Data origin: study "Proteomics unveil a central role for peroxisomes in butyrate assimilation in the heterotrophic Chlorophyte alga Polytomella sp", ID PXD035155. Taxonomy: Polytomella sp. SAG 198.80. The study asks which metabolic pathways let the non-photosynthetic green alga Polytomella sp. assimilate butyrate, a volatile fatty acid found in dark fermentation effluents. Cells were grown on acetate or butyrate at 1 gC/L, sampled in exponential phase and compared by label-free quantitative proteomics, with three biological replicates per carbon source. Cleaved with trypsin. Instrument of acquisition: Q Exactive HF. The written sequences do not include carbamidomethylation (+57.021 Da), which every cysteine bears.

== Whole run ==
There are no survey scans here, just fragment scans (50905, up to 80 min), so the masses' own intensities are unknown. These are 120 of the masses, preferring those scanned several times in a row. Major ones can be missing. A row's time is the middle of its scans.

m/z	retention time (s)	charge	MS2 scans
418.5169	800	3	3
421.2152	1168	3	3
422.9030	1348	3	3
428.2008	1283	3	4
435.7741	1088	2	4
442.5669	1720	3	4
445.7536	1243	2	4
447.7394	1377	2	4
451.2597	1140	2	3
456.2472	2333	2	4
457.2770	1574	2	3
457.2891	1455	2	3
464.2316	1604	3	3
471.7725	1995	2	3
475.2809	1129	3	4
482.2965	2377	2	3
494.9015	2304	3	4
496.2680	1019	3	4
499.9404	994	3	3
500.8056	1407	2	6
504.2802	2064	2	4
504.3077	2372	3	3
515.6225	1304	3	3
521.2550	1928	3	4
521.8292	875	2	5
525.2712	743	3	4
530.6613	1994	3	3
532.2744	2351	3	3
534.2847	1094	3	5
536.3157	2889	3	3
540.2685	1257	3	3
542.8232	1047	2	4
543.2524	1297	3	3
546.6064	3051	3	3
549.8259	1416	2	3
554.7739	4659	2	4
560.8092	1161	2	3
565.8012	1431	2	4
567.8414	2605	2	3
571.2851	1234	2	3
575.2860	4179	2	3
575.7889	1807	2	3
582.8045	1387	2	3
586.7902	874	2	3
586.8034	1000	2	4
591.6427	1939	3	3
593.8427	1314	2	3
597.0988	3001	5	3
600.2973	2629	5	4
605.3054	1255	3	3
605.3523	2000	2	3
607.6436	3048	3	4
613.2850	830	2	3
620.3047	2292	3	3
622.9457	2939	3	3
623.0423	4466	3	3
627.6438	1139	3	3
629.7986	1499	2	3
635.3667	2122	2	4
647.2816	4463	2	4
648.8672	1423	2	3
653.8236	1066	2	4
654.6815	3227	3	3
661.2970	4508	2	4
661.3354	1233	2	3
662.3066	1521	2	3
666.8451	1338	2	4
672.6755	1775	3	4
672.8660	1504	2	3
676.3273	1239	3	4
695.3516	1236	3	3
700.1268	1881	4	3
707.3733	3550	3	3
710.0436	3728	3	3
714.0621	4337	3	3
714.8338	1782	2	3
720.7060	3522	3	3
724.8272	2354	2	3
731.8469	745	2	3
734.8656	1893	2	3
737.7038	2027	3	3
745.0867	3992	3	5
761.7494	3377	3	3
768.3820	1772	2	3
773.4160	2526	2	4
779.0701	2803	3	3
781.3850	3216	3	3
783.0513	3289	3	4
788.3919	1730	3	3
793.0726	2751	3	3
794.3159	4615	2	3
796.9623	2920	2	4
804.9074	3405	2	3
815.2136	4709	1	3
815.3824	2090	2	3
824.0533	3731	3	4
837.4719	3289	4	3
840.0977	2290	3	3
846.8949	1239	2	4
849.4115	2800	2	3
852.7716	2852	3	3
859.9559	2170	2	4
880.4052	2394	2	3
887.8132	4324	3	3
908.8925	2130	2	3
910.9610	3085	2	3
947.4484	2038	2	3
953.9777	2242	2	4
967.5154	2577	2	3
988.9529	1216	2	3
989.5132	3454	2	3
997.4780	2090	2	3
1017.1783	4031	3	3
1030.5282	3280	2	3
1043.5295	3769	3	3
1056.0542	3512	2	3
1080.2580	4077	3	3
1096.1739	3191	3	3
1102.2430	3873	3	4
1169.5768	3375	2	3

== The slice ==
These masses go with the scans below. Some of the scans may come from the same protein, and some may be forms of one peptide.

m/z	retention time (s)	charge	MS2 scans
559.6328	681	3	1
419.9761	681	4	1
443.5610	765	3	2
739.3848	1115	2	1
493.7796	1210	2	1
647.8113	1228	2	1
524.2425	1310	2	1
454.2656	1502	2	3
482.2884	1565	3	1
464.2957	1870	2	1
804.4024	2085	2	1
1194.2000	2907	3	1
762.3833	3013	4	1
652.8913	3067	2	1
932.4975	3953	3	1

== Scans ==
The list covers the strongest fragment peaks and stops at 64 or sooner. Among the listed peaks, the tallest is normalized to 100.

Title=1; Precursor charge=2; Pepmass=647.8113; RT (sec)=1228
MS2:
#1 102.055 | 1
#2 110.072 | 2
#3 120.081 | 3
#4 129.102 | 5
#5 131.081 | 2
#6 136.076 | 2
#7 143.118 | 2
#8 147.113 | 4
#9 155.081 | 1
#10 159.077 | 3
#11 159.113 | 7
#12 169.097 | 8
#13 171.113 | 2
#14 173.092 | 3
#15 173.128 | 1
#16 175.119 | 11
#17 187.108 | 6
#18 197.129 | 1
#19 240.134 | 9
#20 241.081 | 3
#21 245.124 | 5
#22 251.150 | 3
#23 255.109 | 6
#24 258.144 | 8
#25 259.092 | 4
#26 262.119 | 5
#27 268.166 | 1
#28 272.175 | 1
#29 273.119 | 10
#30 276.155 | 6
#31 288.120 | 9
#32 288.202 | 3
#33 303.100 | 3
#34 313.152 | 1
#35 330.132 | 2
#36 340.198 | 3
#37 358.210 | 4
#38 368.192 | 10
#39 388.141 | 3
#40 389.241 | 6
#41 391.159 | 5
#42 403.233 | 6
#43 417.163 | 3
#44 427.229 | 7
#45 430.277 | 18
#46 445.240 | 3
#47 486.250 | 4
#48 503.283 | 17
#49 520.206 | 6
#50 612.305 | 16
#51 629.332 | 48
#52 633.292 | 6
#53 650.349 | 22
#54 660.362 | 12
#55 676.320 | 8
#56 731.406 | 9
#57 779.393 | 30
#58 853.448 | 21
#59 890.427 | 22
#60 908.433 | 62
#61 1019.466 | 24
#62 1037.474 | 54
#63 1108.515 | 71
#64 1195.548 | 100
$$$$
Candidates: {"VSAEEEFNIEK": 0.99}
From: Uncharacterized protein (PPAR00522_LOCUS2687, A0A7S0YAU0, Polytomella parva)
Explained peaks: {"immonium E": 102.055, "immonium F": 120.081, "y1-18": 129.102, "int SA-28": 131.081, "y1": 147.113, "int SA": 159.077, "a2": 159.113, "b2-18": 169.097, "b2": 187.108, "b3-18": 240.134, "int EE-18": 241.081, "b3": 258.144, "int EE": 259.092, "int FN": 262.119, "y2": 276.155, "int SAE": 288.120, "int AEE": 330.132, "y3": 389.241, "int EFN": 391.159, "int SAEE": 417.163, "y4": 503.283, "int EEFN": 520.206, "y5": 650.349, "y6": 779.393, "y7-18": 890.427, "y7": 908.433, "b9": 1019.466, "y8": 1037.474, "y9": 1108.515, "y10": 1195.548}

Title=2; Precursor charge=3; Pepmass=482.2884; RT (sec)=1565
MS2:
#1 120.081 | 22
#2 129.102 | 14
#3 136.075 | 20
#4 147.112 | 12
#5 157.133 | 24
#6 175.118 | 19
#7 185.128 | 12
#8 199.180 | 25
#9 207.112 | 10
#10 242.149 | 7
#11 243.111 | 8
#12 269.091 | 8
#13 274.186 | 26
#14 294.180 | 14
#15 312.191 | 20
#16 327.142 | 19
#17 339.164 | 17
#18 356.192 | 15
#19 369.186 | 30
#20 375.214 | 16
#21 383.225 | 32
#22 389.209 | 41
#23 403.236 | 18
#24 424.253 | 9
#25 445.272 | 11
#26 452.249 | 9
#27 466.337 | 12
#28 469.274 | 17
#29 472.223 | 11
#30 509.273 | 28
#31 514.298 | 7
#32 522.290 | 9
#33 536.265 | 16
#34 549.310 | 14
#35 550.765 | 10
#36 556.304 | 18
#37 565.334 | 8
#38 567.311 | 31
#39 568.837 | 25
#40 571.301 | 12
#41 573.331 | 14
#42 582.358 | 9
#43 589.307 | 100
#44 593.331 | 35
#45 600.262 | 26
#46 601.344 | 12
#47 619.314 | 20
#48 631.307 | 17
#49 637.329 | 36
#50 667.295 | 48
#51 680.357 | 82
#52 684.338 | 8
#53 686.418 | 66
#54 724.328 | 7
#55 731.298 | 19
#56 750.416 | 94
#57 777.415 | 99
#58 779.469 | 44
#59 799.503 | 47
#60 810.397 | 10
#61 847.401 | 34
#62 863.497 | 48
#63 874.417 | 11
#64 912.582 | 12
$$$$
Candidates: {"LLQNLLIQSM(ox)KK": 0.99}
From: Uncharacterized protein (PPAR00522_LOCUS2687, A0A7S0YAU0, Polytomella parva)
Explained peaks: {"y1-18": 129.102, "y1": 147.112, "a2": 199.180, "int LQN": 356.192, "y4-64": 445.272, "b4-17": 452.249, "b4": 469.274, "y4": 509.273, "b5-17": 565.334, "y5-64": 573.331, "b5": 582.358, "y5-18": 619.314, "y5": 637.329, "y6-64": 686.418, "y6": 750.416, "y7-64": 799.503, "y7": 863.497, "y8-64": 912.582}

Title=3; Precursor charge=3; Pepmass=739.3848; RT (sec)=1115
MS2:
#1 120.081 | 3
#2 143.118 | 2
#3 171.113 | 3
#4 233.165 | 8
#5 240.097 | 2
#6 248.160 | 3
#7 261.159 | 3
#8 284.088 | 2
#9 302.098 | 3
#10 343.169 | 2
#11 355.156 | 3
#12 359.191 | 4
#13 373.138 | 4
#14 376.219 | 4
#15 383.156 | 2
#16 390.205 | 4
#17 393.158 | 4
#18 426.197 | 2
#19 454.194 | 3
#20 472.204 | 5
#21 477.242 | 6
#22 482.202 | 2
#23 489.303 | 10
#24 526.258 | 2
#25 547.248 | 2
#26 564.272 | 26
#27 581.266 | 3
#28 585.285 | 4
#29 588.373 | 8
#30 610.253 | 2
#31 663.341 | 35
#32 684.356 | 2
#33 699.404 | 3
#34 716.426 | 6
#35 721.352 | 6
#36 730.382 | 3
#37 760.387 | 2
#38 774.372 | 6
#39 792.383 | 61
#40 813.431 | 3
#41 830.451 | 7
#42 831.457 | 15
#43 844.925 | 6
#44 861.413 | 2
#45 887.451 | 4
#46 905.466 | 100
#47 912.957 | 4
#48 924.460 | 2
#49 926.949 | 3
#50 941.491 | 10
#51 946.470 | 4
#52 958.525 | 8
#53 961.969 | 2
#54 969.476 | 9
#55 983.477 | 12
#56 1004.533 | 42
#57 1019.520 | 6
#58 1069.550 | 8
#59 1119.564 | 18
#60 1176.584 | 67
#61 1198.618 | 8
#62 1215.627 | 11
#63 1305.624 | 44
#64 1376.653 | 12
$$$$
Candidates: unassigned
Several fragments fit a peptide of similar m/z: FLEQQNQVLQTK, 2+, precursor 738.40. Ions: y2 248.160, b2 261.159, y3 376.219, b3 390.205, y4 489.303, y5 588.373, y6 716.426, y8 958.525, y10 1215.627

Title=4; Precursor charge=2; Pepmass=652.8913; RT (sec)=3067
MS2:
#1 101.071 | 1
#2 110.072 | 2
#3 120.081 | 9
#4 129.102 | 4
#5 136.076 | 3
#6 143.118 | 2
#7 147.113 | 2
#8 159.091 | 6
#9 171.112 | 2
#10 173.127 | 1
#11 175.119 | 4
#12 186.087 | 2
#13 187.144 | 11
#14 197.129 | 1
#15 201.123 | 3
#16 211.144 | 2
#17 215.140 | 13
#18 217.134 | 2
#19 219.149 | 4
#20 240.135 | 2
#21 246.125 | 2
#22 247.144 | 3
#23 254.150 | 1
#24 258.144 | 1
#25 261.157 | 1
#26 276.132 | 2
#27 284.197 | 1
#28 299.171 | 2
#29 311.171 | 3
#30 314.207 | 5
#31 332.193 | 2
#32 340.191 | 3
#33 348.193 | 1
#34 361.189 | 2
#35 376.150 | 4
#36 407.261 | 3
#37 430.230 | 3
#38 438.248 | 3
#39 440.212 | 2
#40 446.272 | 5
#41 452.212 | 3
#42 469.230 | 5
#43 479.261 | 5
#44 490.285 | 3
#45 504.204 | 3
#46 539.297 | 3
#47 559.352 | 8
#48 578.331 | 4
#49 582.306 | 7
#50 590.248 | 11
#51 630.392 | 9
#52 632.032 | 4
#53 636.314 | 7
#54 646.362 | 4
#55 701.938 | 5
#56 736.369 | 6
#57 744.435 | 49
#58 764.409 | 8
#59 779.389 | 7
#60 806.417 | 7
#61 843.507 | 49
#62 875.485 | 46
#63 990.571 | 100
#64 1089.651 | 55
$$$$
Candidates: {"TLVFVNAISALR isolated at M+1": 0.99}
From: Helicase C-terminal domain-containing protein (PPAR00522_LOCUS10112, A0A7S0V0C1, Polytomella parva)
Explained peaks: {"immonium F": 120.081, "int IS-28": 173.127, "y1": 175.119, "int NA": 186.087, "a2": 187.144, "b2-18": 197.129, "int IS": 201.123, "b2": 215.140, "int VF-28": 219.149, "int VF": 247.144, "int NAI": 299.171, "b3": 314.207, "int FVN": 361.189, "y4": 446.272, "y5": 559.352, "y6": 630.392, "y7": 744.435, "y8": 843.507, "y9": 990.571}

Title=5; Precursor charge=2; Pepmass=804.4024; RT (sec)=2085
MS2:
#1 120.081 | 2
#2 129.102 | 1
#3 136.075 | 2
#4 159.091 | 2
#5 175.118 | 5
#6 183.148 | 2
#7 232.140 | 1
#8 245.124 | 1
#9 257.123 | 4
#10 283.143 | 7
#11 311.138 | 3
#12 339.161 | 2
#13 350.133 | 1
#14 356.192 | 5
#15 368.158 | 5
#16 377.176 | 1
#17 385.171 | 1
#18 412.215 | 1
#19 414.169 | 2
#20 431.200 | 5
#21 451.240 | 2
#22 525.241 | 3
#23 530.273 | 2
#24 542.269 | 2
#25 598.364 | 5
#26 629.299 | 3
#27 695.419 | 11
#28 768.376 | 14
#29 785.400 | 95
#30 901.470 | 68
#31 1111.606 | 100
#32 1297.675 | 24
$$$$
Candidates: {"FYGEPIPSQVLSDR": 0.90}
From: Proteasome subunit alpha type-3 (PPAR00522_LOCUS13805, A0A7S0YIX0, Polytomella parva)
Explained peaks: {"immonium F": 120.081, "immonium Y": 136.075, "y1": 175.118, "a2": 283.143, "b2": 311.138, "int YGE": 350.133, "b3": 368.158, "y3": 377.176, "int PSQV": 412.215, "y8^2": 451.240, "y8": 901.470, "y10": 1111.606, "y12": 1297.675}

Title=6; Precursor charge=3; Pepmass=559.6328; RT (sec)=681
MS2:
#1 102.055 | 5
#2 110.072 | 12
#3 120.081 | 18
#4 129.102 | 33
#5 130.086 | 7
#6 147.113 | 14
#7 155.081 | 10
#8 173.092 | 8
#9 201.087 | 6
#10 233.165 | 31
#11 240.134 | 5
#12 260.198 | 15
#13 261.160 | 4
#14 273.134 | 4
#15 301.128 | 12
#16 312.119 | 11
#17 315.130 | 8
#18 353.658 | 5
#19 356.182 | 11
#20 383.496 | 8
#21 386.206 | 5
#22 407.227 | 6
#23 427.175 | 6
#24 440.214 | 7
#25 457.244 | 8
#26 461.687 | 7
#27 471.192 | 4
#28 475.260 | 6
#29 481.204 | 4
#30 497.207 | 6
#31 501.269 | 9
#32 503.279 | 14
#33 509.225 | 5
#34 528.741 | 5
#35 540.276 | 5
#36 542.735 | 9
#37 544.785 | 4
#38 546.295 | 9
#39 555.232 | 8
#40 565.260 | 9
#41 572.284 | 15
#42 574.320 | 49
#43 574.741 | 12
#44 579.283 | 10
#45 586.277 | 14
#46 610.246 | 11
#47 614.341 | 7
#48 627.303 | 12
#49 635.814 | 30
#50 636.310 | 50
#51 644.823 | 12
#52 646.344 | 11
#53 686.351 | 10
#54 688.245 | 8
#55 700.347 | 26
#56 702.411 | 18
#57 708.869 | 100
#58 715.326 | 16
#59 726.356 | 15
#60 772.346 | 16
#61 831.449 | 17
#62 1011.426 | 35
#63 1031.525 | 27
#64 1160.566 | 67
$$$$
Candidates: {"FIKQEAEEKANEIK": 0.99}
From: Uncharacterized protein (PPAR00522_LOCUS2687, A0A7S0YAU0, Polytomella parva)
Explained peaks: {"immonium E": 102.055, "immonium F": 120.081, "y1-18": 129.102, "y1-17": 130.086, "y1": 147.113, "int EA-28": 173.092, "int EA": 201.087, "a2": 233.165, "y2": 260.198, "b2": 261.160, "int ANE": 315.130, "y7-18^2": 407.227, "y4": 503.279, "y10-17^2": 572.284, "y5": 574.320, "b10-17^2": 579.283, "b11-18^2": 635.814, "b11-17^2": 636.310, "b11^2": 644.823, "b5": 646.344, "b12-18^2": 700.347, "y6": 702.411, "y12^2": 708.869, "y7": 831.449, "y9": 1031.525, "y10": 1160.566}

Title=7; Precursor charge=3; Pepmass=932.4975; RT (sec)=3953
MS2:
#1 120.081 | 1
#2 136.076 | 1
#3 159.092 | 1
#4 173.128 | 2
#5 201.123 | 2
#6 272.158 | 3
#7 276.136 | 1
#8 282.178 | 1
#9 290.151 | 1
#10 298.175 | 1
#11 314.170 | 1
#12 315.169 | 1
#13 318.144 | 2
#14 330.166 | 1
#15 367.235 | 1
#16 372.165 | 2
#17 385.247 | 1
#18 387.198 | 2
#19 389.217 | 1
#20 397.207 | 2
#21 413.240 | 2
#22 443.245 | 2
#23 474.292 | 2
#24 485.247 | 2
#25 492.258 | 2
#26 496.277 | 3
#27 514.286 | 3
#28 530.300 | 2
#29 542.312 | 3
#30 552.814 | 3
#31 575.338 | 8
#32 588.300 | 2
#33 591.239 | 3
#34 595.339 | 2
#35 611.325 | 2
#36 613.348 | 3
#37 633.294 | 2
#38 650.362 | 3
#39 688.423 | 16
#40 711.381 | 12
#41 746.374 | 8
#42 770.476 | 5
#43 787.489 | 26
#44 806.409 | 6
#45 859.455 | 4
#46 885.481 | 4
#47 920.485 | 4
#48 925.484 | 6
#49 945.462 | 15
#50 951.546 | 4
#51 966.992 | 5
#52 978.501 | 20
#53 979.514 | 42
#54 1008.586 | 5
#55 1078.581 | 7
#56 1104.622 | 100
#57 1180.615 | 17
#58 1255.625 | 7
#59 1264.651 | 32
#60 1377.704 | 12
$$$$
Candidates: unassigned

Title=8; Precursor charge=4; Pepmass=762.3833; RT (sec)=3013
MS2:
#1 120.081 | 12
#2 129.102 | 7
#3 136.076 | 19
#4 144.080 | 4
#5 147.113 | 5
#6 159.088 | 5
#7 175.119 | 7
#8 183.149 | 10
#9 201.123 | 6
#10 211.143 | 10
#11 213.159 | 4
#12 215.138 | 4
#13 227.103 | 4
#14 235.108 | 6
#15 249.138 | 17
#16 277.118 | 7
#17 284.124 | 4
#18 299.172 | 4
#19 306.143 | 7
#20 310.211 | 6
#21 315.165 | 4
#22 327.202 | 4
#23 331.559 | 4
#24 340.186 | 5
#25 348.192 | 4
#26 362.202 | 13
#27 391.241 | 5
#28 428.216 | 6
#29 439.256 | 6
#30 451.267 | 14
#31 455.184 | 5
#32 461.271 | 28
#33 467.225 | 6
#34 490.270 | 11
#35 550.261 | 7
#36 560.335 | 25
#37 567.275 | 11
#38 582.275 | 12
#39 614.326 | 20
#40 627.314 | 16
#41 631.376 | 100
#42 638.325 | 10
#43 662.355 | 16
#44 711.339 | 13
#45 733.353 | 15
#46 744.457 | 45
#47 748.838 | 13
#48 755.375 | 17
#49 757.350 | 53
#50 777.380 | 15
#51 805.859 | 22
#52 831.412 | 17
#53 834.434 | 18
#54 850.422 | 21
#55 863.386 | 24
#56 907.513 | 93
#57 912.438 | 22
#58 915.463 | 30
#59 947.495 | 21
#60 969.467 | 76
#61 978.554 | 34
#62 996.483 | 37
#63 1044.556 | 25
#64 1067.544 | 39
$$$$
Candidates: not identified

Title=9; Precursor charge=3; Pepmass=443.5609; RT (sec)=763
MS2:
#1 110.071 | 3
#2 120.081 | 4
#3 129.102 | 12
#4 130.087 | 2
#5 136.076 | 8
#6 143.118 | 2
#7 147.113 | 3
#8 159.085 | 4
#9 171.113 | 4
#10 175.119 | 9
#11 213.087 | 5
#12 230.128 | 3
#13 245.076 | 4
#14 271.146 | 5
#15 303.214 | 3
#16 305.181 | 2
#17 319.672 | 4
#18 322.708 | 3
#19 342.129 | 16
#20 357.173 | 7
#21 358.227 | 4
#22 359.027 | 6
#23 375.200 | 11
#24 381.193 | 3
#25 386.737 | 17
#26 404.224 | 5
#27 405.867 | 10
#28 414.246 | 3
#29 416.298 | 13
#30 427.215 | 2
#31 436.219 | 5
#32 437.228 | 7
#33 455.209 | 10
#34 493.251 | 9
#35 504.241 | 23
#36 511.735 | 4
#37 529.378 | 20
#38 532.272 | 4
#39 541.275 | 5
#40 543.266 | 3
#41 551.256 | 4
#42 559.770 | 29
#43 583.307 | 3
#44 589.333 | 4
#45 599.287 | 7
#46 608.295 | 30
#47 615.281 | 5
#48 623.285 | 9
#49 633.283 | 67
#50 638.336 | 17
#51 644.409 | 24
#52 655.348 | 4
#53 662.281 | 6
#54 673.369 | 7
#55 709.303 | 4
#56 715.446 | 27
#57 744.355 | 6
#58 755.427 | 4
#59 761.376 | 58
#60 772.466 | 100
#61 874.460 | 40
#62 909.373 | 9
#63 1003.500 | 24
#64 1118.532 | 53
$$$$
Candidates: {"IPDELKEEAER": 0.99}
From: Proteasome subunit alpha type-3 (PPAR00522_LOCUS13805, A0A7S0YIX0, Polytomella parva)
Explained peaks: {"y1": 175.119, "int PD": 213.087, "int DE": 245.076, "int PDE": 342.129, "y3": 375.200, "y6^2": 381.193, "y10^3": 405.867, "a4": 427.215, "b4": 455.209, "y8-18^2": 493.251, "y4": 504.241, "y9-17^2": 551.256, "y9^2": 559.770, "int PDELK": 583.307, "y10-18^2": 599.287, "y10^2": 608.295, "y5": 633.283, "y6-17": 744.355, "y6": 761.376, "y7": 874.460, "y8": 1003.500, "y9": 1118.532}

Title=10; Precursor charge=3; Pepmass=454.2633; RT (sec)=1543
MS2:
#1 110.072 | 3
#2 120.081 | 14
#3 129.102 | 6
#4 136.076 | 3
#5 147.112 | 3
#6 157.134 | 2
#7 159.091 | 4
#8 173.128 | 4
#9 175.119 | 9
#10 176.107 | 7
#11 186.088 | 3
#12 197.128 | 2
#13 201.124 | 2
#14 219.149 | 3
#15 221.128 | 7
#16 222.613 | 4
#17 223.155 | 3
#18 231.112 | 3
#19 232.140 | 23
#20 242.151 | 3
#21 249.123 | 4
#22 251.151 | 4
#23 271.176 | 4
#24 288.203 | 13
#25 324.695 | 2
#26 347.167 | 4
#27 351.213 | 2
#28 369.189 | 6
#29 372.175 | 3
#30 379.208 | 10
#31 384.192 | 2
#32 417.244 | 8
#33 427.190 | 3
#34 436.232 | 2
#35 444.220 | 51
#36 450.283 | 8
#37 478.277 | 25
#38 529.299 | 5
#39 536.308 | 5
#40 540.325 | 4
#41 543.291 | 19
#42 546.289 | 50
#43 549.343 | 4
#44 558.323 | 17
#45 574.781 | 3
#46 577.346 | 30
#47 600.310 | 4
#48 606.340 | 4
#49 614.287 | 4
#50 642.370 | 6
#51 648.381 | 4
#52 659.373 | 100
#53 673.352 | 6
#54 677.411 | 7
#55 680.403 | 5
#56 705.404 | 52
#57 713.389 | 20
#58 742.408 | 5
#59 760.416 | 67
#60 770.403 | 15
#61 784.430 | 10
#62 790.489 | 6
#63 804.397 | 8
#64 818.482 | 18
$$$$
Candidates: {"HIGAVVAGLVPDGR": 0.99}
From: Proteasome subunit alpha type-3 (PPAR00522_LOCUS13805, A0A7S0YIX0, Polytomella parva)
Explained peaks: {"immonium H": 110.072, "y1": 175.119, "int VP": 197.128, "y4^2": 222.613, "a2": 223.155, "y2": 232.140, "int IGA": 242.151, "b2": 251.151, "b7^2": 324.695, "y3": 347.167, "a4": 351.213, "b4": 379.208, "y4-17": 427.190, "y4": 444.220, "a5": 450.283, "b5": 478.277, "y5": 543.291, "b6": 577.346, "b7": 648.381, "a8": 677.411, "b8": 705.404, "y7": 713.389, "y8": 784.430, "a9": 790.489, "b9": 818.482}

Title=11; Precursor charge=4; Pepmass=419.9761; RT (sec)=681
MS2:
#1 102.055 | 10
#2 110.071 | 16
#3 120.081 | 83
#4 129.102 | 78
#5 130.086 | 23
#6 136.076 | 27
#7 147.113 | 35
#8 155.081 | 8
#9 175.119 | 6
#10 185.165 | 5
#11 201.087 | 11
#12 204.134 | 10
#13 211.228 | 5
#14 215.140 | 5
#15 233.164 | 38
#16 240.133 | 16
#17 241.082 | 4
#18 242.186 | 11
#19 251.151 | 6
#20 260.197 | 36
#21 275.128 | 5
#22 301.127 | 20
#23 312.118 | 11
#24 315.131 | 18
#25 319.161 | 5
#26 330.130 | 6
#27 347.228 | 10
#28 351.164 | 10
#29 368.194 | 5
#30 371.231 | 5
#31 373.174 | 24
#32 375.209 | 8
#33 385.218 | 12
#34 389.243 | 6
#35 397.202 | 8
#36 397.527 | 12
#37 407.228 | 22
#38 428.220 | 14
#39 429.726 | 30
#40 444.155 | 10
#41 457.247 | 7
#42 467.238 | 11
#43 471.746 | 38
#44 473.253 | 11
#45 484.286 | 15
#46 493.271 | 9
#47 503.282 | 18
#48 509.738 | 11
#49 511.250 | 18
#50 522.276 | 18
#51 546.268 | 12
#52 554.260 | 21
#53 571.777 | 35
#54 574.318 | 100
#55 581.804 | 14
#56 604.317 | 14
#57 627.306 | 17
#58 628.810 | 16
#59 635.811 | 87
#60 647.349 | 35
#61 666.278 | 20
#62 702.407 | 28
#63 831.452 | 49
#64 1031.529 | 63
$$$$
Same neutral mass as scan 6, at another charge and at about the same time. The peaks in common include scan 6's y1, y2, y4, y5, y6, y7 and y9.
Candidates: {"FIKQEAEEKANEIK": 0.99}
From: Uncharacterized protein (PPAR00522_LOCUS2687, A0A7S0YAU0, Polytomella parva)
Explained peaks: {"immonium E": 102.055, "immonium F": 120.081, "y1-18": 129.102, "y1-17": 130.086, "y1": 147.113, "int EA": 201.087, "a2": 233.164, "y2-18": 242.186, "y2": 260.197, "int EAE-18": 312.118, "int ANE": 315.131, "int EAE": 330.130, "y3-18": 371.231, "y3": 389.243, "y7-18^2": 407.228, "y8-18^2": 471.746, "y4": 503.282, "y10-18^2": 571.777, "y5": 574.318, "y11-18^2": 635.811, "y6": 702.407, "y7": 831.452, "y9": 1031.529}

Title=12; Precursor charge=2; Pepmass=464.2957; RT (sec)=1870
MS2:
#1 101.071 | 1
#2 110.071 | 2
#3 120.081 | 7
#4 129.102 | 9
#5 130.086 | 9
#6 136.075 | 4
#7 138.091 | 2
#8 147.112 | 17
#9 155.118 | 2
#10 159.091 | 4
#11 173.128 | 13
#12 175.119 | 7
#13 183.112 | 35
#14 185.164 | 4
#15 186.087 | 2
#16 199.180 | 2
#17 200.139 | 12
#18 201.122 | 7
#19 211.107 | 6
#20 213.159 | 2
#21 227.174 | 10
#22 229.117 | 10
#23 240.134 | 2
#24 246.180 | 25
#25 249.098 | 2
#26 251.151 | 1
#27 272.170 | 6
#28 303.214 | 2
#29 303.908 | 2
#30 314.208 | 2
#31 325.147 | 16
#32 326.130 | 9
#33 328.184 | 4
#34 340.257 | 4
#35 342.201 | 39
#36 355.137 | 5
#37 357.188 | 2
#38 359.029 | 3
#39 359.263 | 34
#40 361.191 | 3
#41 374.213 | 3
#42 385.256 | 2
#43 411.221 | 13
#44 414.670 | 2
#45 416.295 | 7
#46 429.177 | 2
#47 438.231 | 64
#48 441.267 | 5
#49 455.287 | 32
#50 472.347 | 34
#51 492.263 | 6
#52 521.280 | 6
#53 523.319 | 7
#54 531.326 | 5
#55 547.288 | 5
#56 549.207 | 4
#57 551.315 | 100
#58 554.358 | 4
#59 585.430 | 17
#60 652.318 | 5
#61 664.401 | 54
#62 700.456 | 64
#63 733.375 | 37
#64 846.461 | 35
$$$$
Candidates: {"QVDLILVK": 0.99}
From: Uncharacterized protein (PPAR00522_LOCUS2687, A0A7S0YAU0, Polytomella parva)
Explained peaks: {"a1": 101.071, "y1-18": 129.102, "y1-17": 130.086, "y1": 147.112, "int LV-28": 185.164, "int LI-28": 199.180, "a2": 200.139, "int DL-28": 201.122, "b2-17": 211.107, "int LV": 213.159, "int LI": 227.174, "int DL": 229.117, "y2": 246.180, "b3-18": 325.147, "b3-17": 326.130, "int VDL": 328.184, "int LIL": 340.257, "int DLI": 342.201, "y3": 359.263, "b4-18": 438.231, "int VDLI": 441.267, "parent-18^2": 455.287, "y4": 472.347, "b5-18": 551.315, "y5": 585.430, "b6-18": 664.401, "y6": 700.456}

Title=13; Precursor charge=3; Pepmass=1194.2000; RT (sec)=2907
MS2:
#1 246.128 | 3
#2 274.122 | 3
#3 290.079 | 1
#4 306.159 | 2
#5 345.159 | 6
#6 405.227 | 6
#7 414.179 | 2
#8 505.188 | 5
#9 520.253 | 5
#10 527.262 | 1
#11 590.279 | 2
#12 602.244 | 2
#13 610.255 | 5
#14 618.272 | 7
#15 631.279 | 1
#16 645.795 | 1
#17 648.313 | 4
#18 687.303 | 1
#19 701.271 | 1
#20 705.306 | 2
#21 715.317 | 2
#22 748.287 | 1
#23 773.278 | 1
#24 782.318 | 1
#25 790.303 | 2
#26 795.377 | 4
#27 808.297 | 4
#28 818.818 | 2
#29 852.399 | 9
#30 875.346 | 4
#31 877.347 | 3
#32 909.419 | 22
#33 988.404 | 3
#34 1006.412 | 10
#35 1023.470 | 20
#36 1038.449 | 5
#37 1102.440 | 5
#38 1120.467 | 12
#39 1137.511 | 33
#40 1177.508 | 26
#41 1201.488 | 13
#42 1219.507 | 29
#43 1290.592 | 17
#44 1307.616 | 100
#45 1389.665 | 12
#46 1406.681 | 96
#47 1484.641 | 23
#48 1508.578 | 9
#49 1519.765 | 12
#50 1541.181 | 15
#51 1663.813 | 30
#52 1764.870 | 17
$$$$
Candidates: no confident match

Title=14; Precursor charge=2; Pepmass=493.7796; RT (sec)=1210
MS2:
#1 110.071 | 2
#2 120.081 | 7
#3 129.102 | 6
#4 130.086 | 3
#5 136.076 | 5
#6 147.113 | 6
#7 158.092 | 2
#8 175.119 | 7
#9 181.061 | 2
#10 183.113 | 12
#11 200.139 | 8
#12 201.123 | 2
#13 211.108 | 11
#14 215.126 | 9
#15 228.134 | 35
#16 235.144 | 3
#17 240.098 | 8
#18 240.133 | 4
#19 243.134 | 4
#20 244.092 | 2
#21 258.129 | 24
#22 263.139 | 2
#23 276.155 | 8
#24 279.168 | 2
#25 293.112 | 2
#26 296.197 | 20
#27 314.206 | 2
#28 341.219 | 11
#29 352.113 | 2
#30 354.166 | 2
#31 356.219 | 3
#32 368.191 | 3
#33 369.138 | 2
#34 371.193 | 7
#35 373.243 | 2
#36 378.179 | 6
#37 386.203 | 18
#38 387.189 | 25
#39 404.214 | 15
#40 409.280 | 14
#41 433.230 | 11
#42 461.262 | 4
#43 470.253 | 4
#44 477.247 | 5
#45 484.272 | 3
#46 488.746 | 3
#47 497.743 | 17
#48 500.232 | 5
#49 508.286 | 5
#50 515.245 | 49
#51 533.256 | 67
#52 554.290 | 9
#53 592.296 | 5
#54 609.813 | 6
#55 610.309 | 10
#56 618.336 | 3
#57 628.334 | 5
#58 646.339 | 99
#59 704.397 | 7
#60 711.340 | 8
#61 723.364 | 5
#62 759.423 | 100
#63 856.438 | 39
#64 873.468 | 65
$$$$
Candidates: {"LNLLEQEK": 0.99}
From: Uncharacterized protein (PPAR00522_LOCUS2687, A0A7S0YAU0, Polytomella parva)
Explained peaks: {"y1-18": 129.102, "y1-17": 130.086, "y1": 147.113, "a2": 200.139, "b2-17": 211.108, "b2": 228.134, "int LE": 243.134, "y4-18^2": 258.129, "y2": 276.155, "b3": 341.219, "int LLE": 356.219, "int LEQ": 371.193, "y3-18": 386.203, "y3-17": 387.189, "y3": 404.214, "int LEQE": 500.232, "y4-18": 515.245, "y4": 533.256, "y5-18": 628.334, "y5": 646.339, "y6": 759.423, "y7-17": 856.438, "y7": 873.468}

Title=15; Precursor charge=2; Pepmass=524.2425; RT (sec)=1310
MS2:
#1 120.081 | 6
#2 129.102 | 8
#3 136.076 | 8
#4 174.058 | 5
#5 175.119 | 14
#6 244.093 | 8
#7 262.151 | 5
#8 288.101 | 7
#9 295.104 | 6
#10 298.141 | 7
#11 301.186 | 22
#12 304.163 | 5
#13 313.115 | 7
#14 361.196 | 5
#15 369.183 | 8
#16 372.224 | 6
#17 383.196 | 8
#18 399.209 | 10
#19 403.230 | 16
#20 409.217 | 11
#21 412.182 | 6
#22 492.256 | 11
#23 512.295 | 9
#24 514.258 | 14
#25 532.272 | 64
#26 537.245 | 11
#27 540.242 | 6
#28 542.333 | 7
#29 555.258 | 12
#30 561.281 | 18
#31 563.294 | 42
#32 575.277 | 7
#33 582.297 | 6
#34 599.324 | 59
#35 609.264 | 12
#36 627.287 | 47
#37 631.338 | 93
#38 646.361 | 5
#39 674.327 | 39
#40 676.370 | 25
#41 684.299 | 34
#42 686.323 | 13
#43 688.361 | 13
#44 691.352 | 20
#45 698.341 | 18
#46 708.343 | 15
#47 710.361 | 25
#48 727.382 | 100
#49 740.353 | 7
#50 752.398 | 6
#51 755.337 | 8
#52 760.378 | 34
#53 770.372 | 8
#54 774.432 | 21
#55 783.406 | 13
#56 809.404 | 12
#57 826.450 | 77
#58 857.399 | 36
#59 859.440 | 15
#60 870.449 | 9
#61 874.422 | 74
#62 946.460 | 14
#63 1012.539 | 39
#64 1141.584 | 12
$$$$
Candidates: {"(ac)-MNEVEVER": 0.99}
From: Uncharacterized protein (PPAR00522_LOCUS2687, A0A7S0YAU0, Polytomella parva)
Explained peaks: {"b1": 174.058, "y1": 175.119, "b2": 288.101, "y2": 304.163, "y3": 403.230, "y4-18": 514.258, "y4": 532.272, "y5": 631.338, "y6": 760.378, "y7-17": 857.399, "y7": 874.422}
Probably co-isolated: QSNVESVVQSLHSR, 3+, precursor 523.94. Ions: y2 262.151, y3 399.209, y4 512.295, y5 599.324, y6 727.382, y7 826.450

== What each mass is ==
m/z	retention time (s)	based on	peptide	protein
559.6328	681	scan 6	FIKQEAEEKANEIK	Uncharacterized protein (A0A7S0YAU0)
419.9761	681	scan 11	FIKQEAEEKANEIK	Uncharacterized protein (A0A7S0YAU0)
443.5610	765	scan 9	IPDELKEEAER	Proteasome subunit alpha type-3 (A0A7S0YIX0)
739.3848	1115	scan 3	unknown	-
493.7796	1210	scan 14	LNLLEQEK	Uncharacterized protein (A0A7S0YAU0)
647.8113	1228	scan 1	VSAEEEFNIEK	Uncharacterized protein (A0A7S0YAU0)
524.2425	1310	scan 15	(ac)-MNEVEVER	Uncharacterized protein (A0A7S0YAU0)
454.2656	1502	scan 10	HIGAVVAGLVPDGR	Proteasome subunit alpha type-3 (A0A7S0YIX0)
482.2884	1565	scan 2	LLQNLLIQSM(ox)KK	Uncharacterized protein (A0A7S0YAU0)
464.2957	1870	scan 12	QVDLILVK	Uncharacterized protein (A0A7S0YAU0)
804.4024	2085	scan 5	FYGEPIPSQVLSDR	Proteasome subunit alpha type-3 (A0A7S0YIX0)
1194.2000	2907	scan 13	unknown	-
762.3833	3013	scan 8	unknown	-
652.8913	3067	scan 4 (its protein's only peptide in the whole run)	TLVFVNAISALR isolated at M+1	Helicase C-terminal domain-containing protein (A0A7S0V0C1) (rests on one peptide)
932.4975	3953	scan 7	unknown	-

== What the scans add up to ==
- Scans 1, 2, 6, 11, 12, 14 and 15: 6 peptides of Uncharacterized protein (PPAR00522_LOCUS2687, A0A7S0YAU0, Polytomella parva). These scans cover residues 1-8, 16-48, 113-124 and 136-143 of its 226 residues.
- Scans 5, 9 and 10: 3 peptides of Proteasome subunit alpha type-3 (PPAR00522_LOCUS13805, A0A7S0YIX0, Polytomella parva). These scans cover residues 73-86, 102-115 and 228-238 of its 251 residues.